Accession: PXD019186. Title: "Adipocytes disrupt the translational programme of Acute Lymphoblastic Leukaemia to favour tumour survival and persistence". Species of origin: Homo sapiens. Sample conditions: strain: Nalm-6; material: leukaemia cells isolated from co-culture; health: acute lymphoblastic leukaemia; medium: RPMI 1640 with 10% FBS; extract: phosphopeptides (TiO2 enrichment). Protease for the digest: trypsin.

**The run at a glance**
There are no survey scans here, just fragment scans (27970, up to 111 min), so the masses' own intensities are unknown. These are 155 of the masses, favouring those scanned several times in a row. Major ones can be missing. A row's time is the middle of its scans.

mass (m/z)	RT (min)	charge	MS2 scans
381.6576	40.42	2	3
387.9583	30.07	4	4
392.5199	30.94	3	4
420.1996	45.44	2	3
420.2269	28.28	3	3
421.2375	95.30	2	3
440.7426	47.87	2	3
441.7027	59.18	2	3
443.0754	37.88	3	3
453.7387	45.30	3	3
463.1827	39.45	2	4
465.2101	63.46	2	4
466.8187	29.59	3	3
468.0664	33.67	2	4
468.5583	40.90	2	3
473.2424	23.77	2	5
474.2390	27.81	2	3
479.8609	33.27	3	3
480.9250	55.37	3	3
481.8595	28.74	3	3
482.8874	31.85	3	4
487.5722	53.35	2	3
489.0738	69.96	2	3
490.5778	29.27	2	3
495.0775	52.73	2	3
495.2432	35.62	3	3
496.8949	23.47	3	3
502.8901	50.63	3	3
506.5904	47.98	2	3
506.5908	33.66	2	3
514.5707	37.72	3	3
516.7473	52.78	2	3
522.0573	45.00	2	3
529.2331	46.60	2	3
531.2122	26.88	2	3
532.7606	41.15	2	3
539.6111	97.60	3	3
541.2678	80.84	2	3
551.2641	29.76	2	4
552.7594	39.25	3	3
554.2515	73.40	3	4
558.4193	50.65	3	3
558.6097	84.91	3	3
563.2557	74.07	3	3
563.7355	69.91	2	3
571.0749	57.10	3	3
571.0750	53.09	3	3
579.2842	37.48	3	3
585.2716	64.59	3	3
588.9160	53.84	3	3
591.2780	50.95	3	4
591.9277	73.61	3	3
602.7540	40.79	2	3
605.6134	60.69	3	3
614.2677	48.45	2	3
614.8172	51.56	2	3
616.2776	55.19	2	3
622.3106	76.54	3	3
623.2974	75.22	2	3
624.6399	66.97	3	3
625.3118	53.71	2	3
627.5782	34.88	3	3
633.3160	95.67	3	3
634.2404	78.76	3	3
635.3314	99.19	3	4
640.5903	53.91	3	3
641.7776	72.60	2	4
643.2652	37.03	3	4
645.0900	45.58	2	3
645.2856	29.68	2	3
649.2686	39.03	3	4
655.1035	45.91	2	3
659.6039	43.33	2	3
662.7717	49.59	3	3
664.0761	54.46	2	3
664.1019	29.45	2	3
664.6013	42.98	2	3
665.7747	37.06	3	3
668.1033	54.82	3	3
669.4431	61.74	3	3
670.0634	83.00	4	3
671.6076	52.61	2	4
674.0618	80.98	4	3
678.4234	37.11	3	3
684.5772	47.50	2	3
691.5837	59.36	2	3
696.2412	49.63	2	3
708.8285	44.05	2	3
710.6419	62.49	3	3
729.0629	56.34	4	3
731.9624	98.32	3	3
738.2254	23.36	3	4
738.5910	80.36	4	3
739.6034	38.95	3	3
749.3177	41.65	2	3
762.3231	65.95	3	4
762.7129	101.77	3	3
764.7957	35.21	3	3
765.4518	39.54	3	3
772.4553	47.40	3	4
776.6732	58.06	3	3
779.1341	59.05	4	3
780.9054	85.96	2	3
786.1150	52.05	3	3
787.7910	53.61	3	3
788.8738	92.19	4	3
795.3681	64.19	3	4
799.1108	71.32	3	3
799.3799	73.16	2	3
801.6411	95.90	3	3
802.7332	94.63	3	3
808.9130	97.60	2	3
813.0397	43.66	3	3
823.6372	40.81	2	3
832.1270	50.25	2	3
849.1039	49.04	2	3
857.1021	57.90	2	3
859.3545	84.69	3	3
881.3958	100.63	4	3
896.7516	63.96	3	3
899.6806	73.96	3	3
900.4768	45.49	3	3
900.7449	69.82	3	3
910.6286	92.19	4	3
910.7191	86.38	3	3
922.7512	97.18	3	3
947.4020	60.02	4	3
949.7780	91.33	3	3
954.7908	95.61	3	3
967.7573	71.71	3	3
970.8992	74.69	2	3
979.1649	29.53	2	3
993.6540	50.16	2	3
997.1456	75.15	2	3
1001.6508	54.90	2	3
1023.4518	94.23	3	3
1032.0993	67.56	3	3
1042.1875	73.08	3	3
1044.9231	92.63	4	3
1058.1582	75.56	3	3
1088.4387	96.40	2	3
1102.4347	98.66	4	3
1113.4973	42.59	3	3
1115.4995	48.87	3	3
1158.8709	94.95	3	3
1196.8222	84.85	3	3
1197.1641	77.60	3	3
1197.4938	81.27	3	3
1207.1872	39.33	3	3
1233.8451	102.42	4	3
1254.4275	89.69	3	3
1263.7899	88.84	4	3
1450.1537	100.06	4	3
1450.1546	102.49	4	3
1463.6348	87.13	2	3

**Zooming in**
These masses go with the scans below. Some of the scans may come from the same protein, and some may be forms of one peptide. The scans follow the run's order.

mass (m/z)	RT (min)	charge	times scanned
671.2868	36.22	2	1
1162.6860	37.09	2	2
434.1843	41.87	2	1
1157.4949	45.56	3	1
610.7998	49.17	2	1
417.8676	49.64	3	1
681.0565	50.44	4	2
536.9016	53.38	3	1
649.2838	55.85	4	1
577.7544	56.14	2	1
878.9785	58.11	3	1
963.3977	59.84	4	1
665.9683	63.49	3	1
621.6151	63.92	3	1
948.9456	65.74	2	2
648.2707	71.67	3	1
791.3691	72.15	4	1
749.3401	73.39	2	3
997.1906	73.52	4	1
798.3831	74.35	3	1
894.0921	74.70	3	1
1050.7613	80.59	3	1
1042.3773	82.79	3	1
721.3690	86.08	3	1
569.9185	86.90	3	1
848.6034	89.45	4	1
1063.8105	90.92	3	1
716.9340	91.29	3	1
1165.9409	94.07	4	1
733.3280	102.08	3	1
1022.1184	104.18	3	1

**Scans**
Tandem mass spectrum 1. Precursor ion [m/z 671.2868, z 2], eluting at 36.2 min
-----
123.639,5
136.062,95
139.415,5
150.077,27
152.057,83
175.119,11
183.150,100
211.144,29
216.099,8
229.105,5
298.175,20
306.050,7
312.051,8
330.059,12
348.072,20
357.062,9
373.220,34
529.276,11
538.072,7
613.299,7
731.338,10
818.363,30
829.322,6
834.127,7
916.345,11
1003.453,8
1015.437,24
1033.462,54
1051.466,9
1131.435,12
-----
Proposed sequence: PLSQSSDSS[Phospho]PTR
Chance of being right: 0.75
Other possibilities: PLSQSSDS[Phospho]SPTR - 0.20
The site of the modification is ambiguous.
Ions assigned under the best match:
-----
123.639,5 [?]
136.062,95 [?]
139.415,5 [?]
150.077,27 [?]
152.057,83 [?]
175.119,11 [y1]
183.150,100 [a2]
211.144,29 [b2]
216.099,8 [int. SQ]
229.105,5 [?]
298.175,20 [b3]
306.050,7 [?]
312.051,8 [?]
330.059,12 [?]
348.072,20 [?]
357.062,9 [?]
373.220,34 [y3]
529.276,11 [y5-H3PO4]
538.072,7 [?]
613.299,7 [?]
731.338,10 [y7-H3PO4]
818.363,30 [y8-H3PO4]
829.322,6 [?]
834.127,7 [?]
916.345,11 [y8]
1003.453,8 [?]
1015.437,24 [?]
1033.462,54 [y10-H3PO4]
1051.466,9 [?]
1131.435,12 [y10]
-----

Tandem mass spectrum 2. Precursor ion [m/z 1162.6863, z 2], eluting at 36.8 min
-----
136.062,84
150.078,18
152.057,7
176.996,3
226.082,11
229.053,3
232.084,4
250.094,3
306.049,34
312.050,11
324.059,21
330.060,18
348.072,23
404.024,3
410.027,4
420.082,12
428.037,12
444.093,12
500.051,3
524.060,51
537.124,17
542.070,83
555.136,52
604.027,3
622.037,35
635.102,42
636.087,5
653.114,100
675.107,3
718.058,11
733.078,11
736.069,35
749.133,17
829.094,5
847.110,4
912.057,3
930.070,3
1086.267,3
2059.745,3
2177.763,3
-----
Proposed sequence: unknown

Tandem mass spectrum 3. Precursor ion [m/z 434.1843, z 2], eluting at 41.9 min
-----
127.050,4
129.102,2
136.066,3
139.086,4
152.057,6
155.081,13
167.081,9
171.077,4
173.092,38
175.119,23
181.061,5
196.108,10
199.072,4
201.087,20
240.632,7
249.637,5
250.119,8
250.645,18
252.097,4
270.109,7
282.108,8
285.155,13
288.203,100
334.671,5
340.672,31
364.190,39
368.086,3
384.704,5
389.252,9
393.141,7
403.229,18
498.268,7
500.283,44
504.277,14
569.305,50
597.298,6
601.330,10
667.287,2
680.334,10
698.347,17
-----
Proposed sequence: AES[Phospho]PDLR
Chance of being right: 0.99
Ions assigned:
-----
127.050,4 [?]
129.102,2 [?]
136.066,3 [?]
139.086,4 [?]
152.057,6 [?]
155.081,13 [?]
167.081,9 [?]
171.077,4 [?]
173.092,38 [a2]
175.119,23 [y1]
181.061,5 [?]
196.108,10 [?]
199.072,4 [?]
201.087,20 [b2]
240.632,7 [?]
249.637,5 [?]
250.119,8 [?]
250.645,18 [y4^2]
252.097,4 [?]
270.109,7 [b3-H3PO4]
282.108,8 [?]
285.155,13 [y5-H3PO4^2]
288.203,100 [y2]
334.671,5 [?]
340.672,31 [?]
364.190,39 [?]
368.086,3 [b3]
384.704,5 [?]
389.252,9 [?]
393.141,7 [?]
403.229,18 [y3]
498.268,7 [?]
500.283,44 [y4]
504.277,14 [?]
569.305,50 [y5-H3PO4]
597.298,6 [?]
601.330,10 [?]
667.287,2 [y5]
680.334,10 [?]
698.347,17 [y6-H3PO4]
-----

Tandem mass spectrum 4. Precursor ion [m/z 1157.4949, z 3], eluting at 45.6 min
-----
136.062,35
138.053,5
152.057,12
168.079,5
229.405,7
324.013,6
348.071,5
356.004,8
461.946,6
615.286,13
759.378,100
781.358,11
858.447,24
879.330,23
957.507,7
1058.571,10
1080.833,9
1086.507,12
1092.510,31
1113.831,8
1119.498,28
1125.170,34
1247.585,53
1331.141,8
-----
Proposed sequence: SSSQRS[Phospho]PS[Phospho]PGPNHTSNSSNASNATVVPQNSSAR
Chance of being right: 0.35
Other possibilities: S[Phospho]SSQRSPS[Phospho]PGPNHTSNSSNASNATVVPQNSSAR - 0.05; SS[Phospho]SQRSPS[Phospho]PGPNHTSNSSNASNATVVPQNSSAR - 0.05; SSS[Phospho]QRSPS[Phospho]PGPNHTSNSSNASNATVVPQNSSAR - 0.05; none of these - 0.50
The site of the modification is ambiguous.
Ions assigned under the best match:
-----
136.062,35 [?]
138.053,5 [?]
152.057,12 [?]
168.079,5 [?]
229.405,7 [?]
324.013,6 [?]
348.071,5 [?]
356.004,8 [?]
461.946,6 [?]
615.286,13 [b6-H3PO4]
759.378,100 [y7]
781.358,11 [?]
858.447,24 [y8]
879.330,23 [b8-H3PO4]
957.507,7 [y9]
1058.571,10 [y10]
1080.833,9 [?]
1086.507,12 [?]
1092.510,31 [?]
1113.831,8 [?]
1119.498,28 [?]
1125.170,34 [?]
1247.585,53 [y25^2]
1331.141,8 [?]
-----

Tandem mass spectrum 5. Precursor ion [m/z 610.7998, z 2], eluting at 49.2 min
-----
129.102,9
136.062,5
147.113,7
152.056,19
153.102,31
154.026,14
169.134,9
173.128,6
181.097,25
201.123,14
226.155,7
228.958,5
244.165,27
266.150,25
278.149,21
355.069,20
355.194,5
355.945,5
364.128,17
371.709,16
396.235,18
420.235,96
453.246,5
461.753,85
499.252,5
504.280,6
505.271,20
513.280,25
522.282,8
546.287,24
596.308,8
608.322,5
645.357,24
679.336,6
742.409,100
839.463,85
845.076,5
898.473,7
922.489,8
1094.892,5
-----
Proposed sequence: IST[Phospho]PPVSSQPK
Chance of being right: 0.99
Ions assigned:
-----
129.102,9 [y1-H2O]
136.062,5 [?]
147.113,7 [y1]
152.056,19 [?]
153.102,31 [?]
154.026,14 [?]
169.134,9 [?]
173.128,6 [a2]
181.097,25 [?]
201.123,14 [b2]
226.155,7 [y2-H2O]
228.958,5 [?]
244.165,27 [y2]
266.150,25 [?]
278.149,21 [?]
355.069,20 [?]
355.194,5 [y3-NH3]
355.945,5 [?]
364.128,17 [b3-H2O]
371.709,16 [y7^2]
396.235,18 [?]
420.235,96 [y8^2]
453.246,5 [?]
461.753,85 [y9-H3PO4^2]
499.252,5 [int. PVSSQ]
504.280,6 [?]
505.271,20 [y10-H3PO4^2]
513.280,25 [?]
522.282,8 [?]
546.287,24 [y5]
596.308,8 [?]
608.322,5 [?]
645.357,24 [y6]
679.336,6 [?]
742.409,100 [y7]
839.463,85 [y8]
845.076,5 [?]
898.473,7 [?]
922.489,8 [?]
1094.892,5 [?]
-----

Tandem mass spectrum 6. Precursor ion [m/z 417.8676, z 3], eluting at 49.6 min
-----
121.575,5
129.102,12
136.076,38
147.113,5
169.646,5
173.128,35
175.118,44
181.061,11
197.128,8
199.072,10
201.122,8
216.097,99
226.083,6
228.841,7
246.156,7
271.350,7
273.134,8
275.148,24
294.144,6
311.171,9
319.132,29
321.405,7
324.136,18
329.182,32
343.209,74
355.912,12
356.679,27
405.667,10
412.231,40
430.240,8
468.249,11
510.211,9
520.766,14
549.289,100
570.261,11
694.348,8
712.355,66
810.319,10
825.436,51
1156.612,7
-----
Proposed sequence: LSQLYHS[Phospho]PAR
Chance of being right: 0.99
Ions assigned:
-----
121.575,5 [?]
129.102,12 [?]
136.076,38 [Imm-Y]
147.113,5 [?]
169.646,5 [?]
173.128,35 [a2]
175.118,44 [y1]
181.061,11 [?]
197.128,8 [?]
199.072,10 [?]
201.122,8 [b2]
216.097,99 [int. SQ]
226.083,6 [?]
228.841,7 [?]
246.156,7 [y2]
271.350,7 [?]
273.134,8 [?]
275.148,24 [y5-H3PO4^2]
294.144,6 [?]
311.171,9 [b3-H2O]
319.132,29 [?]
321.405,7 [?]
324.136,18 [y5^2]
329.182,32 [b3]
343.209,74 [y3]
355.912,12 [?]
356.679,27 [y6-H3PO4^2]
405.667,10 [y6^2]
412.231,40 [y4-H3PO4]
430.240,8 [?]
468.249,11 [?]
510.211,9 [y4]
520.766,14 [y9-H3PO4^2]
549.289,100 [y5-H3PO4]
570.261,11 [?]
694.348,8 [?]
712.355,66 [y6-H3PO4]
810.319,10 [y6]
825.436,51 [y7-H3PO4]
1156.612,7 [?]
-----

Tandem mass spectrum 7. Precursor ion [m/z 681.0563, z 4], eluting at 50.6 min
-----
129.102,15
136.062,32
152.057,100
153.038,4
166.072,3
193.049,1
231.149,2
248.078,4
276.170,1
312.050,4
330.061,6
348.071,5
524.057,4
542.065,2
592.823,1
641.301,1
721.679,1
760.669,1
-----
Proposed sequence: KFPS[Phospho]PPHSSNGHSPQDTSTS[Phospho]PIKK
Chance of being right: 0.15
Other possibilities: KFPSPPHSSNGHS[Phospho]PQDTSTS[Phospho]PIKK - 0.10; KFPS[Phospho]PPHSSNGHS[Phospho]PQDTSTSPIKK - 0.05; none of these - 0.70
The site of the modification is ambiguous.
Ions assigned under the best match:
-----
129.102,15 [y1-H2O]
136.062,32 [?]
152.057,100 [?]
153.038,4 [?]
166.072,3 [?]
193.049,1 [?]
231.149,2 [?]
248.078,4 [?]
276.170,1 [b2]
312.050,4 [?]
330.061,6 [?]
348.071,5 [?]
524.057,4 [?]
542.065,2 [?]
592.823,1 [?]
641.301,1 [y11^2]
721.679,1 [?]
760.669,1 [?]
-----

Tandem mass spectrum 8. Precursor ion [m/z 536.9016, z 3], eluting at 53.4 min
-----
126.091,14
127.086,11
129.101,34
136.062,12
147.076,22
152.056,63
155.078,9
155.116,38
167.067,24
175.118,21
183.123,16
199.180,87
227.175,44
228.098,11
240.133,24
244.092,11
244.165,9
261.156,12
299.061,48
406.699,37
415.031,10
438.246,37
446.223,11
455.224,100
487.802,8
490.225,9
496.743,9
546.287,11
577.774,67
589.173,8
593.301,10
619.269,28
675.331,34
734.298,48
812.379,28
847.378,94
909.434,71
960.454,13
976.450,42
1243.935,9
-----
Proposed sequence: SS[Phospho]SLGSTPHEELER
Chance of being right: 0.35
Other possibilities: S[Phospho]SSLGSTPHEELER - 0.35; SSS[Phospho]LGSTPHEELER - 0.25
The site of the modification is ambiguous.
Ions assigned under the best match:
-----
126.091,14 [?]
127.086,11 [?]
129.101,34 [?]
136.062,12 [?]
147.076,22 [?]
152.056,63 [?]
155.078,9 [?]
155.116,38 [?]
167.067,24 [?]
175.118,21 [y1]
183.123,16 [?]
199.180,87 [?]
227.175,44 [?]
228.098,11 [?]
240.133,24 [?]
244.092,11 [b3-H3PO4]
244.165,9 [?]
261.156,12 [?]
299.061,48 [?]
406.699,37 [y6^2]
415.031,10 [?]
438.246,37 [?]
446.223,11 [y7-H2O^2]
455.224,100 [y7^2]
487.802,8 [?]
490.225,9 [?]
496.743,9 [y8-H2O^2]
546.287,11 [y4]
577.774,67 [y10^2]
589.173,8 [?]
593.301,10 [?]
619.269,28 [?]
675.331,34 [y5]
734.298,48 [?]
812.379,28 [y6]
847.378,94 [?]
909.434,71 [y7]
960.454,13 [?]
976.450,42 [?]
1243.935,9 [?]
-----

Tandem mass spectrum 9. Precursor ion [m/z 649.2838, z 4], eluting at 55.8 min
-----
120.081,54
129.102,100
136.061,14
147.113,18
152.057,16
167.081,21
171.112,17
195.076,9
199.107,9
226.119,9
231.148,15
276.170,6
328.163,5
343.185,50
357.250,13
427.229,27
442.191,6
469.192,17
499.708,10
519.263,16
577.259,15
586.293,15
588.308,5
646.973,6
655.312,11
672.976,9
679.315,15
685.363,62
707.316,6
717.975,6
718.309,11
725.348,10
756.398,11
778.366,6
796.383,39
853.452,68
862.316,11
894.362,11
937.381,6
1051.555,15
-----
Proposed sequence: KFPS[Phospho]PPHSSNGHSPQDTSTS[Phospho]PIK picked at isotope +1
Chance of being right: 0.20
Other possibilities: KFPSPPHSSNGHS[Phospho]PQDTSTS[Phospho]PIK picked at isotope +1 - 0.10; none of these - 0.70
The site of the modification is ambiguous.
Ions assigned under the best match:
-----
120.081,54 [Imm-F]
129.102,100 [y1-H2O]
136.061,14 [?]
147.113,18 [y1]
152.057,16 [?]
167.081,21 [?]
171.112,17 [?]
195.076,9 [?]
199.107,9 [?]
226.119,9 [?]
231.148,15 [?]
276.170,6 [b2]
328.163,5 [?]
343.185,50 [?]
357.250,13 [y3]
427.229,27 [?]
442.191,6 [?]
469.192,17 [?]
499.708,10 [?]
519.263,16 [?]
577.259,15 [y10^2]
586.293,15 [?]
588.308,5 [?]
646.973,6 [?]
655.312,11 [?]
672.976,9 [?]
679.315,15 [?]
685.363,62 [?]
707.316,6 [?]
717.975,6 [?]
718.309,11 [?]
725.348,10 [?]
756.398,11 [?]
778.366,6 [?]
796.383,39 [?]
853.452,68 [?]
862.316,11 [?]
894.362,11 [?]
937.381,6 [?]
1051.555,15 [?]
-----

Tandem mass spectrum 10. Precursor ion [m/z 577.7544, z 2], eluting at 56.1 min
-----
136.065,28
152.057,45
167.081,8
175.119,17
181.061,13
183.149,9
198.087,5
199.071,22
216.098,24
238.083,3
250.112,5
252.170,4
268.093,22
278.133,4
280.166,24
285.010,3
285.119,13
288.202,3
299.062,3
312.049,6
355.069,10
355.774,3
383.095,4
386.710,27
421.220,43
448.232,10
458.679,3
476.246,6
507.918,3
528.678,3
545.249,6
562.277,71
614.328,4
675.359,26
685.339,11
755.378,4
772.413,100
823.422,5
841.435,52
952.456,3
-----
Proposed sequence: SQS[Phospho]PINC[Carbamidomethyl]IR
Chance of being right: 0.99
Ions assigned:
-----
136.065,28 [?]
152.057,45 [?]
167.081,8 [?]
175.119,17 [y1]
181.061,13 [?]
183.149,9 [?]
198.087,5 [b2-H2O]
199.071,22 [b2-NH3]
216.098,24 [b2]
238.083,3 [?]
250.112,5 [?]
252.170,4 [?]
268.093,22 [?]
278.133,4 [?]
280.166,24 [?]
285.010,3 [?]
285.119,13 [b3-H3PO4]
288.202,3 [y2]
299.062,3 [?]
312.049,6 [?]
355.069,10 [?]
355.774,3 [?]
383.095,4 [b3]
386.710,27 [y6^2]
421.220,43 [y7-H3PO4^2]
448.232,10 [y3]
458.679,3 [?]
476.246,6 [?]
507.918,3 [?]
528.678,3 [?]
545.249,6 [y4-NH3]
562.277,71 [y4]
614.328,4 [?]
675.359,26 [y5]
685.339,11 [?]
755.378,4 [y6-NH3]
772.413,100 [y6]
823.422,5 [?]
841.435,52 [y7-H3PO4]
952.456,3 [?]
-----

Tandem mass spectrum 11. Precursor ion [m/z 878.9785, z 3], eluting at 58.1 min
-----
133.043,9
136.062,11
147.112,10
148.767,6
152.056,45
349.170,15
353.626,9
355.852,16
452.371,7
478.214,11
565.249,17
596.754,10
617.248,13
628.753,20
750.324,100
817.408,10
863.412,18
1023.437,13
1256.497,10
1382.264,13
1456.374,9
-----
Proposed sequence: ERDSELS[Phospho]DTDS[Phospho]GC[Carbamidomethyl]C[Carbamidomethyl]LGQSESDK
Chance of being right: 0.40
Other possibilities: ERDSELS[Phospho]DT[Phospho]DSGC[Carbamidomethyl]C[Carbamidomethyl]LGQSESDK - 0.20; ERDSELSDT[Phospho]DS[Phospho]GC[Carbamidomethyl]C[Carbamidomethyl]LGQSESDK - 0.20; none of these - 0.20
The site of the modification is ambiguous.
Ions assigned under the best match:
-----
133.043,9 [Imm-C(cam)]
136.062,11 [?]
147.112,10 [y1]
148.767,6 [?]
152.056,45 [?]
349.170,15 [y3]
353.626,9 [?]
355.852,16 [?]
452.371,7 [?]
478.214,11 [y4]
565.249,17 [y5]
596.754,10 [?]
617.248,13 [b5]
628.753,20 [?]
750.324,100 [y7]
817.408,10 [?]
863.412,18 [y8]
1023.437,13 [y9]
1256.497,10 [?]
1382.264,13 [?]
1456.374,9 [?]
-----

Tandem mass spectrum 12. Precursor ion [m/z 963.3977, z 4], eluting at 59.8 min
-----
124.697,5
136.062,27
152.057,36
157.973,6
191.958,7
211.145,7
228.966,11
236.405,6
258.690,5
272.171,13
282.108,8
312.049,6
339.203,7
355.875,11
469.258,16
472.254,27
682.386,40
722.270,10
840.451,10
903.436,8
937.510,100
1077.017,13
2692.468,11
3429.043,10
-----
Proposed sequence: GDNPNS[Phospho]HPEPAPSC[Carbamidomethyl]EREPSGDENC[Carbamidomethyl]AEPSAPLPAER
Chance of being right: 0.30
Other possibilities: GDNPNSHPEPAPS[Phospho]C[Carbamidomethyl]EREPSGDENC[Carbamidomethyl]AEPSAPLPAER - 0.15; GDNPNSHPEPAPSC[Carbamidomethyl]EREPS[Phospho]GDENC[Carbamidomethyl]AEPSAPLPAER - 0.15; none of these - 0.40
The site of the modification is ambiguous.
Ions assigned under the best match:
-----
124.697,5 [?]
136.062,27 [?]
152.057,36 [?]
157.973,6 [?]
191.958,7 [?]
211.145,7 [int. PL]
228.966,11 [?]
236.405,6 [?]
258.690,5 [?]
272.171,13 [?]
282.108,8 [?]
312.049,6 [?]
339.203,7 [?]
355.875,11 [?]
469.258,16 [y9^2]
472.254,27 [y4]
682.386,40 [y6]
722.270,10 [?]
840.451,10 [y8]
903.436,8 [?]
937.510,100 [y9]
1077.017,13 [?]
2692.468,11 [?]
3429.043,10 [?]
-----

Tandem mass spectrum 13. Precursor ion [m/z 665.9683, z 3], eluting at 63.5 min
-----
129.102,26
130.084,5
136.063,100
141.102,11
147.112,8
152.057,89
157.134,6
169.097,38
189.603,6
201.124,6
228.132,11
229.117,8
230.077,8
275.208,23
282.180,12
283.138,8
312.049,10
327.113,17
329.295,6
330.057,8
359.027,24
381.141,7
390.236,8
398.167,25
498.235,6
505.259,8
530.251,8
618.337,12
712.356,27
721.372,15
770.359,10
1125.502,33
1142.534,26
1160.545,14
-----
Proposed sequence: GGIDNPAITS[Phospho]DQELDDKK
Chance of being right: 0.95
Other possibilities: GGIDNPAIT[Phospho]SDQELDDKK - 0.05
The site of the modification is ambiguous.
Ions assigned under the best match:
-----
129.102,26 [y1-H2O]
130.084,5 [y1-NH3]
136.063,100 [?]
141.102,11 [?]
147.112,8 [y1]
152.057,89 [?]
157.134,6 [?]
169.097,38 [?]
189.603,6 [?]
201.124,6 [?]
228.132,11 [b3]
229.117,8 [?]
230.077,8 [?]
275.208,23 [y2]
282.180,12 [?]
283.138,8 [?]
312.049,10 [?]
327.113,17 [?]
329.295,6 [?]
330.057,8 [?]
359.027,24 [?]
381.141,7 [?]
390.236,8 [y3]
398.167,25 [?]
498.235,6 [?]
505.259,8 [y4]
530.251,8 [y9-H3PO4^2]
618.337,12 [y5]
712.356,27 [?]
721.372,15 [y13-H3PO4^2]
770.359,10 [y13^2]
1125.502,33 [?]
1142.534,26 [?]
1160.545,14 [y10-H3PO4]
-----

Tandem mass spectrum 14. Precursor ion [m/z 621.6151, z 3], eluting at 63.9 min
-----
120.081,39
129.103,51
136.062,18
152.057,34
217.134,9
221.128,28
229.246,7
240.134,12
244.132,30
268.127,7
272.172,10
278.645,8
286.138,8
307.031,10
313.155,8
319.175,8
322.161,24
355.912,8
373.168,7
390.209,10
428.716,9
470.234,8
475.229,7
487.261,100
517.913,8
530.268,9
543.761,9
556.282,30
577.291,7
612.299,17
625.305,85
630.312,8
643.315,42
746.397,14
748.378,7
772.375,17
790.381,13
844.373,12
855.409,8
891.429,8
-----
Proposed sequence: EKDKEPFTFSS[Phospho]PASGR
Chance of being right: 0.98
Ions assigned:
-----
120.081,39 [Imm-F]
129.103,51 [?]
136.062,18 [?]
152.057,34 [?]
217.134,9 [?]
221.128,28 [?]
229.246,7 [?]
240.134,12 [b2-H2O]
244.132,30 [y5^2]
268.127,7 [?]
272.172,10 [?]
278.645,8 [y6-H3PO4^2]
286.138,8 [?]
307.031,10 [?]
313.155,8 [?]
319.175,8 [y3]
322.161,24 [y7-H3PO4^2]
355.912,8 [?]
373.168,7 [b3]
390.209,10 [y4]
428.716,9 [b7-H2O^2]
470.234,8 [y5-NH3]
475.229,7 [?]
487.261,100 [y5]
517.913,8 [?]
530.268,9 [?]
543.761,9 [?]
556.282,30 [y6-H3PO4]
577.291,7 [?]
612.299,17 [b5-H2O]
625.305,85 [?]
630.312,8 [b5]
643.315,42 [y7-H3PO4]
746.397,14 [?]
748.378,7 [?]
772.375,17 [?]
790.381,13 [y8-H3PO4]
844.373,12 [?]
855.409,8 [?]
891.429,8 [y9-H3PO4]
-----

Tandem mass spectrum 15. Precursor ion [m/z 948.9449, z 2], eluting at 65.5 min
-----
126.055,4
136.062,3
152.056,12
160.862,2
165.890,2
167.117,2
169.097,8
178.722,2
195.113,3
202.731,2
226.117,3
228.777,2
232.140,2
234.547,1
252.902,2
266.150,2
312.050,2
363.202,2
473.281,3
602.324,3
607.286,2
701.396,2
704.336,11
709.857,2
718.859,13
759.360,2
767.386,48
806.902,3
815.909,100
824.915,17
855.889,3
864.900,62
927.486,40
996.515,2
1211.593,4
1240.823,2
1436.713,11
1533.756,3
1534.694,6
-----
Proposed sequence: PAPPPQSQS[Phospho]PEVEQLGR
Chance of being right: 0.90
Other possibilities: PAPPPQS[Phospho]QSPEVEQLGR - 0.10
The site of the modification is ambiguous.
Ions assigned under the best match:
-----
126.055,4 [?]
136.062,3 [?]
152.056,12 [?]
160.862,2 [?]
165.890,2 [?]
167.117,2 [int. PP-CO]
169.097,8 [b2]
178.722,2 [?]
195.113,3 [int. PP]
202.731,2 [?]
226.117,3 [int. PQ]
228.777,2 [?]
232.140,2 [y2]
234.547,1 [?]
252.902,2 [?]
266.150,2 [b3]
312.050,2 [?]
363.202,2 [b4]
473.281,3 [y4]
602.324,3 [y5]
607.286,2 [?]
701.396,2 [y6]
704.336,11 [?]
709.857,2 [?]
718.859,13 [y13-H3PO4^2]
759.360,2 [?]
767.386,48 [y14-H3PO4^2]
806.902,3 [?]
815.909,100 [y15-H3PO4^2]
824.915,17 [?]
855.889,3 [y15-H2O^2]
864.900,62 [y15^2]
927.486,40 [y8]
996.515,2 [y9-H3PO4]
1211.593,4 [y11-H3PO4]
1240.823,2 [?]
1436.713,11 [y13-H3PO4]
1533.756,3 [y14-H3PO4]
1534.694,6 [y13]
-----

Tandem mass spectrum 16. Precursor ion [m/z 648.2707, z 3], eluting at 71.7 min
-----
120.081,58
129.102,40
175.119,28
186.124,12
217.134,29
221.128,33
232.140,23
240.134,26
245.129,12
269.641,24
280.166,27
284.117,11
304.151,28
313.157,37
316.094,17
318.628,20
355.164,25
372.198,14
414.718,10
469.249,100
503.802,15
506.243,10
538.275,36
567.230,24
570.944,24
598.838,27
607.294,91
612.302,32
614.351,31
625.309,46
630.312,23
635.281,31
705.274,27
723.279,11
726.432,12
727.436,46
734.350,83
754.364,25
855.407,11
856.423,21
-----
Relative to scan 14, the neutral mass is about 79.97 Da heavier. Recurring here: scan 14's b5. Shifted by that mass, divided by the ion's charge: that scan's y5 to 567.23, y5^2 to 284.12.
Proposed sequence: EKDKEPFTFSS[Phospho]PAS[Phospho]GR
Chance of being right: 0.80
Other possibilities: EKDKEPFTFS[Phospho]SPAS[Phospho]GR - 0.10
The site of the modification is ambiguous.
Ions assigned under the best match:
-----
120.081,58 [Imm-F]
129.102,40 [?]
175.119,28 [y1]
186.124,12 [?]
217.134,29 [?]
221.128,33 [?]
232.140,23 [y2]
240.134,26 [b2-H2O]
245.129,12 [?]
269.641,24 [?]
280.166,27 [?]
284.117,11 [y5^2]
304.151,28 [?]
313.157,37 [?]
316.094,17 [?]
318.628,20 [y6-H3PO4^2]
355.164,25 [b3-H2O]
372.198,14 [y4-H3PO4]
414.718,10 [?]
469.249,100 [y5-H3PO4]
503.802,15 [?]
506.243,10 [?]
538.275,36 [?]
567.230,24 [y5]
570.944,24 [?]
598.838,27 [?]
607.294,91 [?]
612.302,32 [b5-H2O]
614.351,31 [?]
625.309,46 [?]
630.312,23 [b5]
635.281,31 [?]
705.274,27 [?]
723.279,11 [y7-H3PO4]
726.432,12 [?]
727.436,46 [?]
734.350,83 [?]
754.364,25 [?]
855.407,11 [?]
856.423,21 [b7-H2O]
-----

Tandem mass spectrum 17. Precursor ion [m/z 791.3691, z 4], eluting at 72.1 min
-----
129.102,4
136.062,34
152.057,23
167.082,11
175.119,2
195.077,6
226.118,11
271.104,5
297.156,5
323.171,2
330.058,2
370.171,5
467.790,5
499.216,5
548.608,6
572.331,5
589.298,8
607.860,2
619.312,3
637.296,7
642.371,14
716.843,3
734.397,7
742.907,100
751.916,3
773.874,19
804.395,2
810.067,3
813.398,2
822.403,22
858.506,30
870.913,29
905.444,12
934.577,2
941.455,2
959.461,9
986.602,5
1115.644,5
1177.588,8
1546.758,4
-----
Proposed sequence: AGADGPPAPPGAPQAPS[Phospho]PPQGSPQDQHHFLR
Chance of being right: 0.90
Ions assigned:
-----
129.102,4 [?]
136.062,34 [?]
152.057,23 [?]
167.082,11 [?]
175.119,2 [y1]
195.077,6 [?]
226.118,11 [int. PGA]
271.104,5 [?]
297.156,5 [int. APQ]
323.171,2 [int. PPQ]
330.058,2 [?]
370.171,5 [int. PQGS]
467.790,5 [?]
499.216,5 [?]
548.608,6 [y14^3]
572.331,5 [y4]
589.298,8 [y9^2]
607.860,2 [?]
619.312,3 [?]
637.296,7 [b8]
642.371,14 [?]
716.843,3 [y12-NH3^2]
734.397,7 [?]
742.907,100 [?]
751.916,3 [?]
773.874,19 [y13^2]
804.395,2 [?]
810.067,3 [?]
813.398,2 [b10-H2O]
822.403,22 [y14^2]
858.506,30 [?]
870.913,29 [?]
905.444,12 [y16-H3PO4^2]
934.577,2 [?]
941.455,2 [b12-H2O]
959.461,9 [b12]
986.602,5 [?]
1115.644,5 [?]
1177.588,8 [y9]
1546.758,4 [y13]
-----

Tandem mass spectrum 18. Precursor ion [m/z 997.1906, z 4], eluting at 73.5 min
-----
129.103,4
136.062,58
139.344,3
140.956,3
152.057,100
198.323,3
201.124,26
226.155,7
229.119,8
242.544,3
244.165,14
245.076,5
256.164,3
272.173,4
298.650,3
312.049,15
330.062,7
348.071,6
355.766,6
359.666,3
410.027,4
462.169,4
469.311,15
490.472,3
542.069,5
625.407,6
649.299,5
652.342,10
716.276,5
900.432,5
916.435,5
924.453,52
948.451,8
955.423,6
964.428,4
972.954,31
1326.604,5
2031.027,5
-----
Proposed sequence: DLDENEVERPEEENASANPPS[Phospho]GIEDETAENGVPKPK
Chance of being right: 0.35
Other possibilities: DLDENEVERPEEENASANPPSGIEDET[Phospho]AENGVPKPK - 0.25; none of these - 0.40
The site of the modification is ambiguous.
Ions assigned under the best match:
-----
129.103,4 [y1-H2O]
136.062,58 [?]
139.344,3 [?]
140.956,3 [?]
152.057,100 [?]
198.323,3 [?]
201.124,26 [a2]
226.155,7 [y2-H2O]
229.119,8 [b2]
242.544,3 [?]
244.165,14 [y2]
245.076,5 [?]
256.164,3 [?]
272.173,4 [?]
298.650,3 [?]
312.049,15 [?]
330.062,7 [?]
348.071,6 [?]
355.766,6 [?]
359.666,3 [?]
410.027,4 [?]
462.169,4 [?]
469.311,15 [y4]
490.472,3 [?]
542.069,5 [?]
625.407,6 [y6]
649.299,5 [?]
652.342,10 [?]
716.276,5 [b6]
900.432,5 [?]
916.435,5 [?]
924.453,52 [?]
948.451,8 [?]
955.423,6 [b17-H2O^2]
964.428,4 [b17^2]
972.954,31 [y18^2]
1326.604,5 [b11]
2031.027,5 [?]
-----

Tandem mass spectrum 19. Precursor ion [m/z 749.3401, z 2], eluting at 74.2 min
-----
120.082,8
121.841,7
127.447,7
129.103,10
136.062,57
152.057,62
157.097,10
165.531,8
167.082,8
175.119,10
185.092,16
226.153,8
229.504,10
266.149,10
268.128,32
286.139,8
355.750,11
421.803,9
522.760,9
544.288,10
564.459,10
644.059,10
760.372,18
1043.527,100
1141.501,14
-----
Proposed sequence: SPTAPSVFS[Phospho]PTGNR
Chance of being right: 0.90
Ions assigned:
-----
120.082,8 [Imm-F]
121.841,7 [?]
127.447,7 [?]
129.103,10 [?]
136.062,57 [?]
152.057,62 [?]
157.097,10 [a2]
165.531,8 [?]
167.082,8 [b2-H2O]
175.119,10 [y1]
185.092,16 [b2]
226.153,8 [?]
229.504,10 [?]
266.149,10 [?]
268.128,32 [b3-H2O]
286.139,8 [b3]
355.750,11 [?]
421.803,9 [?]
522.760,9 [?]
544.288,10 [y5]
564.459,10 [?]
644.059,10 [?]
760.372,18 [y7-H3PO4]
1043.527,100 [y10-H3PO4]
1141.501,14 [y10]
-----

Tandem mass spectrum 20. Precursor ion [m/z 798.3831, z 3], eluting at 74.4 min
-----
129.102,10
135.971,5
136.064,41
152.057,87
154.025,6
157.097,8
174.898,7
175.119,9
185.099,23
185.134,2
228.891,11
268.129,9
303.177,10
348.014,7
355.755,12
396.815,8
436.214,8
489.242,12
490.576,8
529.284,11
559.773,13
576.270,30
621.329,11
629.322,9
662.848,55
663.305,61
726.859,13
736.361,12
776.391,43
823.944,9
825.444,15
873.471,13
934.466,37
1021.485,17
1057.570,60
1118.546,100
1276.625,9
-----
Proposed sequence: IATQSQITPPGT[Phospho]PSSALSSGEQR
Chance of being right: 0.70
Other possibilities: IATQSQIT[Phospho]PPGTPSSALSSGEQR - 0.25
The site of the modification is ambiguous.
Ions assigned under the best match:
-----
129.102,10 [?]
135.971,5 [?]
136.064,41 [?]
152.057,87 [?]
154.025,6 [?]
157.097,8 [?]
174.898,7 [?]
175.119,9 [y1]
185.099,23 [?]
185.134,2 [?]
228.891,11 [?]
268.129,9 [?]
303.177,10 [y2]
348.014,7 [?]
355.755,12 [?]
396.815,8 [?]
436.214,8 [?]
489.242,12 [y4]
490.576,8 [?]
529.284,11 [?]
559.773,13 [y11^2]
576.270,30 [y5]
621.329,11 [?]
629.322,9 [b6]
662.848,55 [?]
663.305,61 [y6]
726.859,13 [y15-H3PO4^2]
736.361,12 [?]
776.391,43 [y7]
823.944,9 [?]
825.444,15 [b8-H2O]
873.471,13 [?]
934.466,37 [y9]
1021.485,17 [y10]
1057.570,60 [?]
1118.546,100 [y11]
1276.625,9 [?]
-----

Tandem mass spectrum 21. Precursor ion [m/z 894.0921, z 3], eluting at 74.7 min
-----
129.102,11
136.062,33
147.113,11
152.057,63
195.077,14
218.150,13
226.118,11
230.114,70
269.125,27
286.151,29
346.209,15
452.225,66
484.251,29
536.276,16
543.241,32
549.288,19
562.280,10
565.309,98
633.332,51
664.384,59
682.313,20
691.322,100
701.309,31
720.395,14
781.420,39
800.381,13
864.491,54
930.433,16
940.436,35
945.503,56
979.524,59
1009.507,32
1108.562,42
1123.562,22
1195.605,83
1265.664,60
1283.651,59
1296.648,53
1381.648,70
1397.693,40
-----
Proposed sequence: ERPTPSLNNNC[Carbamidomethyl]TTSEDSLVLYNR
Chance of being right: 0.99
Ions assigned:
-----
129.102,11 [?]
136.062,33 [?]
147.113,11 [?]
152.057,63 [?]
195.077,14 [?]
218.150,13 [?]
226.118,11 [?]
230.114,70 [?]
269.125,27 [b2-NH3]
286.151,29 [b2]
346.209,15 [?]
452.225,66 [y3]
484.251,29 [b4]
536.276,16 [?]
543.241,32 [?]
549.288,19 [?]
562.280,10 [b10^2]
565.309,98 [y4]
633.332,51 [?]
664.384,59 [y5]
682.313,20 [?]
691.322,100 [?]
701.309,31 [?]
720.395,14 [?]
781.420,39 [b7]
800.381,13 [?]
864.491,54 [y7]
930.433,16 [?]
940.436,35 [?]
945.503,56 [?]
979.524,59 [y8]
1009.507,32 [b9]
1108.562,42 [y9]
1123.562,22 [b10]
1195.605,83 [y10]
1265.664,60 [?]
1283.651,59 [?]
1296.648,53 [y11]
1381.648,70 [?]
1397.693,40 [y12]
-----

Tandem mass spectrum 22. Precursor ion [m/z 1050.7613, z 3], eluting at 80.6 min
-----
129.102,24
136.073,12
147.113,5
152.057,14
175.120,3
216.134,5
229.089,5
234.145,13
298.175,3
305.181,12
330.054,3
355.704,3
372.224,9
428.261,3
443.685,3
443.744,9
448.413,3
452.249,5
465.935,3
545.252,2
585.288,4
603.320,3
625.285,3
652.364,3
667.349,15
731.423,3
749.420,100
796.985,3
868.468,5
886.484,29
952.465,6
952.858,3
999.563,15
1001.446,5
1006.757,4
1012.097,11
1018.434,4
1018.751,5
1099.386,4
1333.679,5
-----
Proposed sequence: KSGVSS[Phospho]DNEDDDDEEDGNYLHPSLFASK
Chance of being right: 0.45
Other possibilities: KSGVS[Phospho]SDNEDDDDEEDGNYLHPSLFASK - 0.40; none of these - 0.15
The site of the modification is ambiguous.
Ions assigned under the best match:
-----
129.102,24 [y1-H2O]
136.073,12 [Imm-Y]
147.113,5 [y1]
152.057,14 [?]
175.120,3 [?]
216.134,5 [b2]
229.089,5 [?]
234.145,13 [y2]
298.175,3 [int. PSL]
305.181,12 [y3]
330.054,3 [?]
355.704,3 [?]
372.224,9 [b4]
428.261,3 [?]
443.685,3 [?]
443.744,9 [y8^2]
448.413,3 [?]
452.249,5 [y4]
465.935,3 [?]
545.252,2 [?]
585.288,4 [?]
603.320,3 [?]
625.285,3 [?]
652.364,3 [y6]
667.349,15 [y12^2]
731.423,3 [?]
749.420,100 [y7]
796.985,3 [?]
868.468,5 [y8-H2O]
886.484,29 [y8]
952.465,6 [?]
952.858,3 [?]
999.563,15 [y9]
1001.446,5 [?]
1006.757,4 [?]
1012.097,11 [?]
1018.434,4 [?]
1018.751,5 [?]
1099.386,4 [b10]
1333.679,5 [y12]
-----

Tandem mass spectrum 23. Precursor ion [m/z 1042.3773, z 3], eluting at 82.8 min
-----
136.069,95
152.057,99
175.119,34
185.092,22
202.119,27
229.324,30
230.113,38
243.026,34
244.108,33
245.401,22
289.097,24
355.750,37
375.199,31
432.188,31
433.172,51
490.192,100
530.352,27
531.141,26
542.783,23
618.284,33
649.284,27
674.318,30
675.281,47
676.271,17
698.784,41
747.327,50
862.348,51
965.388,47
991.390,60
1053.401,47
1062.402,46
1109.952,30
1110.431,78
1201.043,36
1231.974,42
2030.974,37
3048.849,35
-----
Proposed sequence: QTGYGWIC[Carbamidomethyl]QEC[Carbamidomethyl]DSSS[Phospho]S[Phospho]KEDENEAER
Chance of being right: 0.15
Other possibilities: QTGYGWIC[Carbamidomethyl]QEC[Carbamidomethyl]DSS[Phospho]S[Phospho]SKEDENEAER - 0.15; QTGYGWIC[Carbamidomethyl]QEC[Carbamidomethyl]DS[Phospho]S[Phospho]SSKEDENEAER - 0.15; QTGYGWIC[Carbamidomethyl]QEC[Carbamidomethyl]DS[Phospho]SSS[Phospho]KEDENEAER - 0.15; none of these - 0.40
The site of the modification is ambiguous.
Ions assigned under the best match:
-----
136.069,95 [?]
152.057,99 [?]
175.119,34 [y1]
185.092,22 [?]
202.119,27 [a2]
229.324,30 [?]
230.113,38 [b2]
243.026,34 [?]
244.108,33 [y4-NH3^2]
245.401,22 [?]
289.097,24 [?]
355.750,37 [?]
375.199,31 [y3]
432.188,31 [b4-H2O]
433.172,51 [b4-NH3]
490.192,100 [b5-NH3]
530.352,27 [?]
531.141,26 [?]
542.783,23 [?]
618.284,33 [y5]
649.284,27 [?]
674.318,30 [?]
675.281,47 [b6-H2O]
676.271,17 [b6-NH3]
698.784,41 [?]
747.327,50 [y6]
862.348,51 [y7]
965.388,47 [?]
991.390,60 [y8]
1053.401,47 [?]
1062.402,46 [?]
1109.952,30 [?]
1110.431,78 [?]
1201.043,36 [?]
1231.974,42 [?]
2030.974,37 [?]
3048.849,35 [?]
-----

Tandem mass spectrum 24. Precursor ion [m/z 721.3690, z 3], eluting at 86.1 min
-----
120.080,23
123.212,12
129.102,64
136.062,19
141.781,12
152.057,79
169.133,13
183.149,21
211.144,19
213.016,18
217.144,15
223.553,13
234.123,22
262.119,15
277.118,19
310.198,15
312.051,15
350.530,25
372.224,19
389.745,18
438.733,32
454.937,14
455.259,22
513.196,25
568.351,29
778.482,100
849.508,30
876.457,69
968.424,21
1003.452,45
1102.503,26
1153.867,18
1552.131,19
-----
Proposed sequence: NFTKPQDGDVIAPLIT[Phospho]PQK
Chance of being right: 0.90
Ions assigned:
-----
120.080,23 [Imm-F]
123.212,12 [?]
129.102,64 [y1-H2O]
136.062,19 [?]
141.781,12 [?]
152.057,79 [?]
169.133,13 [?]
183.149,21 [int. PL-CO]
211.144,19 [int. PL]
213.016,18 [?]
217.144,15 [?]
223.553,13 [?]
234.123,22 [a2]
262.119,15 [b2]
277.118,19 [y4^2]
310.198,15 [?]
312.051,15 [?]
350.530,25 [?]
372.224,19 [y3]
389.745,18 [y7-H3PO4^2]
438.733,32 [y7^2]
454.937,14 [?]
455.259,22 [y4-H3PO4]
513.196,25 [int. PQDGD]
568.351,29 [y5-H3PO4]
778.482,100 [y7-H3PO4]
849.508,30 [y8-H3PO4]
876.457,69 [y7]
968.424,21 [?]
1003.452,45 [b9]
1102.503,26 [b10]
1153.867,18 [?]
1552.131,19 [?]
-----

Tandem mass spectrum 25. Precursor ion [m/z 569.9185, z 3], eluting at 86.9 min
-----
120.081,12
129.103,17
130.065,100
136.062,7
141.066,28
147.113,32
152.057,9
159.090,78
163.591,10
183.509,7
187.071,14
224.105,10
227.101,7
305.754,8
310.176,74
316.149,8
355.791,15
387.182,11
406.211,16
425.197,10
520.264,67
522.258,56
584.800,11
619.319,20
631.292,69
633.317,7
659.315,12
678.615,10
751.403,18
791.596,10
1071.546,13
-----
Proposed sequence: ADWS[Phospho]PGLELHPDYK
Chance of being right: 0.99
Ions assigned:
-----
120.081,12 [?]
129.103,17 [y1-H2O]
130.065,100 [?]
136.062,7 [?]
141.066,28 [?]
147.113,32 [y1]
152.057,9 [?]
159.090,78 [Imm-W]
163.591,10 [?]
183.509,7 [?]
187.071,14 [b2]
224.105,10 [?]
227.101,7 [?]
305.754,8 [?]
310.176,74 [y2]
316.149,8 [?]
355.791,15 [?]
387.182,11 [?]
406.211,16 [?]
425.197,10 [?]
520.264,67 [?]
522.258,56 [y4]
584.800,11 [y10^2]
619.319,20 [y11-H3PO4^2]
631.292,69 [?]
633.317,7 [?]
659.315,12 [y5]
678.615,10 [?]
751.403,18 [?]
791.596,10 [?]
1071.546,13 [y9]
-----

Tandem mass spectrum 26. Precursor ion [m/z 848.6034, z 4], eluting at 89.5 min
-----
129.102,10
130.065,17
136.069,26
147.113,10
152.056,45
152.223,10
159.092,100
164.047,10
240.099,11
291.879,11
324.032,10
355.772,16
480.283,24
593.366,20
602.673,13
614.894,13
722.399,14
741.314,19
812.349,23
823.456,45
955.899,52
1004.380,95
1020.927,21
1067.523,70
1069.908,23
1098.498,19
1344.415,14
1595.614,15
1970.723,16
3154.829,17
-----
Proposed sequence: SSTHGEAAAETDS[Phospho]RPADEDMWDETELGLYK
Chance of being right: 0.55
Other possibilities: SSTHGEAAAET[Phospho]DSRPADEDMWDETELGLYK - 0.30
The site of the modification is ambiguous.
Ions assigned under the best match:
-----
129.102,10 [y1-H2O]
130.065,17 [?]
136.069,26 [?]
147.113,10 [y1]
152.056,45 [?]
152.223,10 [?]
159.092,100 [Imm-W]
164.047,10 [?]
240.099,11 [?]
291.879,11 [?]
324.032,10 [?]
355.772,16 [?]
480.283,24 [y4]
593.366,20 [y5]
602.673,13 [?]
614.894,13 [?]
722.399,14 [y6]
741.314,19 [b8]
812.349,23 [b9]
823.456,45 [y7]
955.899,52 [?]
1004.380,95 [b19^2]
1020.927,21 [b20-H3PO4^2]
1067.523,70 [y9]
1069.908,23 [b20^2]
1098.498,19 [?]
1344.415,14 [?]
1595.614,15 [?]
1970.723,16 [?]
3154.829,17 [?]
-----

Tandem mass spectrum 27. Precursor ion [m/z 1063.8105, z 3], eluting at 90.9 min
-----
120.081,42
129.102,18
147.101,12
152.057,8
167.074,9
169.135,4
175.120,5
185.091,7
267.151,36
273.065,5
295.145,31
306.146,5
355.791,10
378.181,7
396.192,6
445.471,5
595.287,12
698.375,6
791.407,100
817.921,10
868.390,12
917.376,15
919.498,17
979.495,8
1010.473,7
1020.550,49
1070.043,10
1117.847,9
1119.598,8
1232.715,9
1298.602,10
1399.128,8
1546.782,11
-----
Proposed sequence: FFTTGSDS[Phospho]ESESSLSGEELVTKPVGGNYGK
Chance of being right: 0.15
Other possibilities: FFTTGSDSESES[Phospho]SLSGEELVTKPVGGNYGK - 0.15; FFTTGSDSESESS[Phospho]LSGEELVTKPVGGNYGK - 0.15; FFTTGS[Phospho]DSESESSLSGEELVTKPVGGNYGK - 0.15; none of these - 0.40
The site of the modification is ambiguous.
Ions assigned under the best match:
-----
120.081,42 [Imm-F]
129.102,18 [y1-H2O]
147.101,12 [?]
152.057,8 [?]
167.074,9 [?]
169.135,4 [?]
175.120,5 [?]
185.091,7 [?]
267.151,36 [a2]
273.065,5 [?]
295.145,31 [b2]
306.146,5 [?]
355.791,10 [?]
378.181,7 [b3-H2O]
396.192,6 [b3]
445.471,5 [?]
595.287,12 [y6]
698.375,6 [?]
791.407,100 [y8]
817.921,10 [y16^2]
868.390,12 [?]
917.376,15 [?]
919.498,17 [y9]
979.495,8 [?]
1010.473,7 [?]
1020.550,49 [y10]
1070.043,10 [?]
1117.847,9 [?]
1119.598,8 [y11]
1232.715,9 [y12]
1298.602,10 [?]
1399.128,8 [y28-H3PO4^2]
1546.782,11 [?]
-----

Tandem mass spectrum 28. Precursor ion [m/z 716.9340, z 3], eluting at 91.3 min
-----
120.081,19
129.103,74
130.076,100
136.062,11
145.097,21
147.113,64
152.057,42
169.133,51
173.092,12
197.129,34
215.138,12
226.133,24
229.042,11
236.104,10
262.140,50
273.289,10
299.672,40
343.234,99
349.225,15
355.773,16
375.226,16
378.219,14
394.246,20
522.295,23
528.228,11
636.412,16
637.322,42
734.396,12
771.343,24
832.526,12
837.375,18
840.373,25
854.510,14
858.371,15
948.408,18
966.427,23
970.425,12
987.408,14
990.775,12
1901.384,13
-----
Proposed sequence: ATSSHFS[Phospho]ASEES[Phospho]MDFLDK
Chance of being right: 0.35
Other possibilities: ATS[Phospho]SHFSASEES[Phospho]MDFLDK - 0.30; ATSS[Phospho]HFSASEES[Phospho]MDFLDK - 0.25
The site of the modification is ambiguous.
Ions assigned under the best match:
-----
120.081,19 [Imm-F]
129.103,74 [y1-H2O]
130.076,100 [?]
136.062,11 [?]
145.097,21 [a2]
147.113,64 [y1]
152.057,42 [?]
169.133,51 [?]
173.092,12 [b2]
197.129,34 [?]
215.138,12 [?]
226.133,24 [?]
229.042,11 [?]
236.104,10 [?]
262.140,50 [y2]
273.289,10 [?]
299.672,40 [?]
343.234,99 [?]
349.225,15 [?]
355.773,16 [?]
375.226,16 [y3]
378.219,14 [?]
394.246,20 [?]
522.295,23 [y4]
528.228,11 [?]
636.412,16 [?]
637.322,42 [y5]
734.396,12 [?]
771.343,24 [b8-H3PO4]
832.526,12 [?]
837.375,18 [?]
840.373,25 [?]
854.510,14 [?]
858.371,15 [b9-H3PO4]
948.408,18 [?]
966.427,23 [y8-H3PO4]
970.425,12 [?]
987.408,14 [?]
990.775,12 [?]
1901.384,13 [?]
-----

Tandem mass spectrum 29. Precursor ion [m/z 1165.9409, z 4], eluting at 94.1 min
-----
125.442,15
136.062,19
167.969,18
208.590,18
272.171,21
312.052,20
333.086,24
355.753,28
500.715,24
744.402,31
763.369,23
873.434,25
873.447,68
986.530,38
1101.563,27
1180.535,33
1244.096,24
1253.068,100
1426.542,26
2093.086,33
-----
Proposed sequence: HTTQMS[Phospho]DEEEDDDGC[Carbamidomethyl]DLFADS[Phospho]EKEEEDIEDIEENTRPK
Chance of being right: 0.25
Other possibilities: HT[Phospho]TQMSDEEEDDDGC[Carbamidomethyl]DLFADS[Phospho]EKEEEDIEDIEENTRPK - 0.15; HTT[Phospho]QMSDEEEDDDGC[Carbamidomethyl]DLFADS[Phospho]EKEEEDIEDIEENTRPK - 0.10; none of these - 0.50
The site of the modification is ambiguous.
Ions assigned under the best match:
-----
125.442,15 [?]
136.062,19 [?]
167.969,18 [?]
208.590,18 [?]
272.171,21 [?]
312.052,20 [?]
333.086,24 [int. DGC[Carbamidomethyl]]
355.753,28 [?]
500.715,24 [?]
744.402,31 [y6]
763.369,23 [?]
873.434,25 [?]
873.447,68 [y7]
986.530,38 [y8]
1101.563,27 [y9]
1180.535,33 [?]
1244.096,24 [?]
1253.068,100 [y21-H3PO4^2]
1426.542,26 [?]
2093.086,33 [?]
-----

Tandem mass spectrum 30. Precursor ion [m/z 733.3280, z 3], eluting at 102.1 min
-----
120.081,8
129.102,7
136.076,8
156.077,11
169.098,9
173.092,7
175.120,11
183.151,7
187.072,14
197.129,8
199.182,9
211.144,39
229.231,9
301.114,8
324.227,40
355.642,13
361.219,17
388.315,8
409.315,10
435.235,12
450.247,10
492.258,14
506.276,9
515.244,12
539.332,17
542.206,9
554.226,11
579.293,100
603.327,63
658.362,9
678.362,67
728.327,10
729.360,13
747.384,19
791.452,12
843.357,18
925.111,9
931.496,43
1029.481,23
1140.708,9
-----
Proposed sequence: EAGENAPVLS[Phospho]DDELVSMSVR
Chance of being right: 0.90
Ions assigned:
-----
120.081,8 [?]
129.102,7 [?]
136.076,8 [?]
156.077,11 [?]
169.098,9 [?]
173.092,7 [a2]
175.120,11 [y1]
183.151,7 [?]
187.072,14 [?]
197.129,8 [?]
199.182,9 [?]
211.144,39 [?]
229.231,9 [?]
301.114,8 [int. GEN]
324.227,40 [?]
355.642,13 [?]
361.219,17 [y3]
388.315,8 [?]
409.315,10 [?]
435.235,12 [?]
450.247,10 [?]
492.258,14 [y4]
506.276,9 [?]
515.244,12 [?]
539.332,17 [?]
542.206,9 [?]
554.226,11 [b6-H2O]
579.293,100 [y5]
603.327,63 [?]
658.362,9 [?]
678.362,67 [y6]
728.327,10 [?]
729.360,13 [?]
747.384,19 [?]
791.452,12 [y7]
843.357,18 [?]
925.111,9 [?]
931.496,43 [?]
1029.481,23 [?]
1140.708,9 [?]
-----

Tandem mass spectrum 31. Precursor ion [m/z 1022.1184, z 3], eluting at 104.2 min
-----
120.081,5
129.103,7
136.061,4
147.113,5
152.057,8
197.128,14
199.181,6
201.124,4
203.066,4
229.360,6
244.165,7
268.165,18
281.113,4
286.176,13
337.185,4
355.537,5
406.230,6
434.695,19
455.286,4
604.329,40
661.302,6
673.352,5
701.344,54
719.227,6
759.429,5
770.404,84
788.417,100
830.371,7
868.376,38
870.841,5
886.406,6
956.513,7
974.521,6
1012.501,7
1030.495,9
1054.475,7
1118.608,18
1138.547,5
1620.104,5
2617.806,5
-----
Proposed sequence: LTALNDSSLDLSMDSDNSMSVPS[Phospho]PTSATK
Chance of being right: 0.90
Ions assigned:
-----
120.081,5 [?]
129.103,7 [y1-H2O]
136.061,4 [?]
147.113,5 [y1]
152.057,8 [?]
197.128,14 [b2-H2O]
199.181,6 [?]
201.124,4 [int. SL]
203.066,4 [int. DS]
229.360,6 [?]
244.165,7 [?]
268.165,18 [b3-H2O]
281.113,4 [?]
286.176,13 [b3]
337.185,4 [y7-H3PO4^2]
355.537,5 [?]
406.230,6 [y4]
434.695,19 [y8^2]
455.286,4 [?]
604.329,40 [y6]
661.302,6 [?]
673.352,5 [y7-H3PO4]
701.344,54 [?]
719.227,6 [?]
759.429,5 [?]
770.404,84 [y8-H3PO4]
788.417,100 [?]
830.371,7 [?]
868.376,38 [y8]
870.841,5 [?]
886.406,6 [?]
956.513,7 [y10-H3PO4]
974.521,6 [?]
1012.501,7 [b10-H2O]
1030.495,9 [b10]
1054.475,7 [y10]
1118.608,18 [?]
1138.547,5 [?]
1620.104,5 [?]
2617.806,5 [?]
-----

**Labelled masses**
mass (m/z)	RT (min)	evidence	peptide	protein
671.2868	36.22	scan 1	PLSQSSDSS[Phospho]PTR (site uncertain)	EPRS1
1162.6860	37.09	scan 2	unknown	-
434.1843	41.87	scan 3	AES[Phospho]PDLR	FIP1L1
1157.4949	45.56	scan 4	SSSQRS[Phospho]PS[Phospho]PGPNHTSNSSNASNATVVPQNSSAR (only a guess)	WAC, if the peptide is right
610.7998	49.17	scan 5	IST[Phospho]PPVSSQPK	WAC
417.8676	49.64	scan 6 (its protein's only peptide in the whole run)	LSQLYHS[Phospho]PAR	ELAVL1 (rests on one peptide)
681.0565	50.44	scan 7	KFPS[Phospho]PPHSSNGHSPQDTSTS[Phospho]PIKK (only a guess)	ZMYND8, if the peptide is right
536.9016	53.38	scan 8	SS[Phospho]SLGSTPHEELER (site uncertain)	EIF4ENIF1
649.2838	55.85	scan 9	KFPS[Phospho]PPHSSNGHSPQDTSTS[Phospho]PIK picked at isotope +1 (only a guess)	ZMYND8, if the peptide is right
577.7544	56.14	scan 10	SQS[Phospho]PINC[Carbamidomethyl]IR	PABIR1
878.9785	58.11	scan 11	ERDSELS[Phospho]DTDS[Phospho]GC[Carbamidomethyl]C[Carbamidomethyl]LGQSESDK (site uncertain)	UHRF1
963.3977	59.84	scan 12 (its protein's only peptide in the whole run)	GDNPNS[Phospho]HPEPAPSC[Carbamidomethyl]EREPSGDENC[Carbamidomethyl]AEPSAPLPAER (only a guess)	CHD6, if the peptide is right (rests on one peptide)
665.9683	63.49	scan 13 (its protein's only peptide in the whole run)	GGIDNPAITS[Phospho]DQELDDKK (site uncertain)	ARHGAP5 (rests on one peptide)
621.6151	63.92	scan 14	EKDKEPFTFSS[Phospho]PASGR	TAF2
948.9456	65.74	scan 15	PAPPPQSQS[Phospho]PEVEQLGR (site uncertain)	NUP98
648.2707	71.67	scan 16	EKDKEPFTFSS[Phospho]PAS[Phospho]GR (site uncertain)	TAF2
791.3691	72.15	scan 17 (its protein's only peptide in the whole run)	AGADGPPAPPGAPQAPS[Phospho]PPQGSPQDQHHFLR	CRAMP1 (rests on one peptide)
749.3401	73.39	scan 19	SPTAPSVFS[Phospho]PTGNR	NELFA
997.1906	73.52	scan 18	DLDENEVERPEEENASANPPS[Phospho]GIEDETAENGVPKPK (only a guess)	FIP1L1, if the peptide is right
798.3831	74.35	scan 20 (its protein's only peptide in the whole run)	IATQSQITPPGT[Phospho]PSSALSSGEQR (site uncertain)	SPICE1 (rests on one peptide)
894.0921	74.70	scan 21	ERPTPSLNNNC[Carbamidomethyl]TTSEDSLVLYNR	EPRS1
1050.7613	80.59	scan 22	KSGVSS[Phospho]DNEDDDDEEDGNYLHPSLFASK (site uncertain)	SFSWAP
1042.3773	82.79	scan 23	QTGYGWIC[Carbamidomethyl]QEC[Carbamidomethyl]DSSS[Phospho]S[Phospho]KEDENEAER (only a guess)	PHF14, if the peptide is right
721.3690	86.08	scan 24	NFTKPQDGDVIAPLIT[Phospho]PQK	SAMHD1
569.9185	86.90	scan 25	ADWS[Phospho]PGLELHPDYK	SAMHD1
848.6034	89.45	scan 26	SSTHGEAAAETDS[Phospho]RPADEDMWDETELGLYK (site uncertain)	UHRF1
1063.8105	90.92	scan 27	FFTTGSDS[Phospho]ESESSLSGEELVTKPVGGNYGK (only a guess)	EIF3CL (or a close relative), if the peptide is right
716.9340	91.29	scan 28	ATSSHFS[Phospho]ASEES[Phospho]MDFLDK (site uncertain)	ZMYND8
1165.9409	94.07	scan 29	HTTQMS[Phospho]DEEEDDDGC[Carbamidomethyl]DLFADS[Phospho]EKEEEDIEDIEENTRPK (only a guess)	WASHC2A (or a close relative), if the peptide is right
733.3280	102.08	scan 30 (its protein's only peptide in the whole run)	EAGENAPVLS[Phospho]DDELVSMSVR	MAFK (rests on one peptide)
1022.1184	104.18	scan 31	LTALNDSSLDLSMDSDNSMSVPS[Phospho]PTSATK	PAPOLA

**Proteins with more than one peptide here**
- Scans 1 and 21: 2 peptides of Bifunctional glutamate/proline--tRNA ligase (EPRS1, P07814). These scans cover residues 734-756 and 878-889 of its 1512 residues.
- Scans 11 and 26: 2 peptides of E3 ubiquitin-protein ligase UHRF1 (UHRF1, Q96T88). These scans cover residues 85-136 of its 793 residues.
- Scans 24 and 25: 2 peptides of Deoxynucleoside triphosphate triphosphohydrolase SAMHD1 (SAMHD1, Q9Y3Z3). These scans cover residues 30-43 and 577-595 of its 626 residues.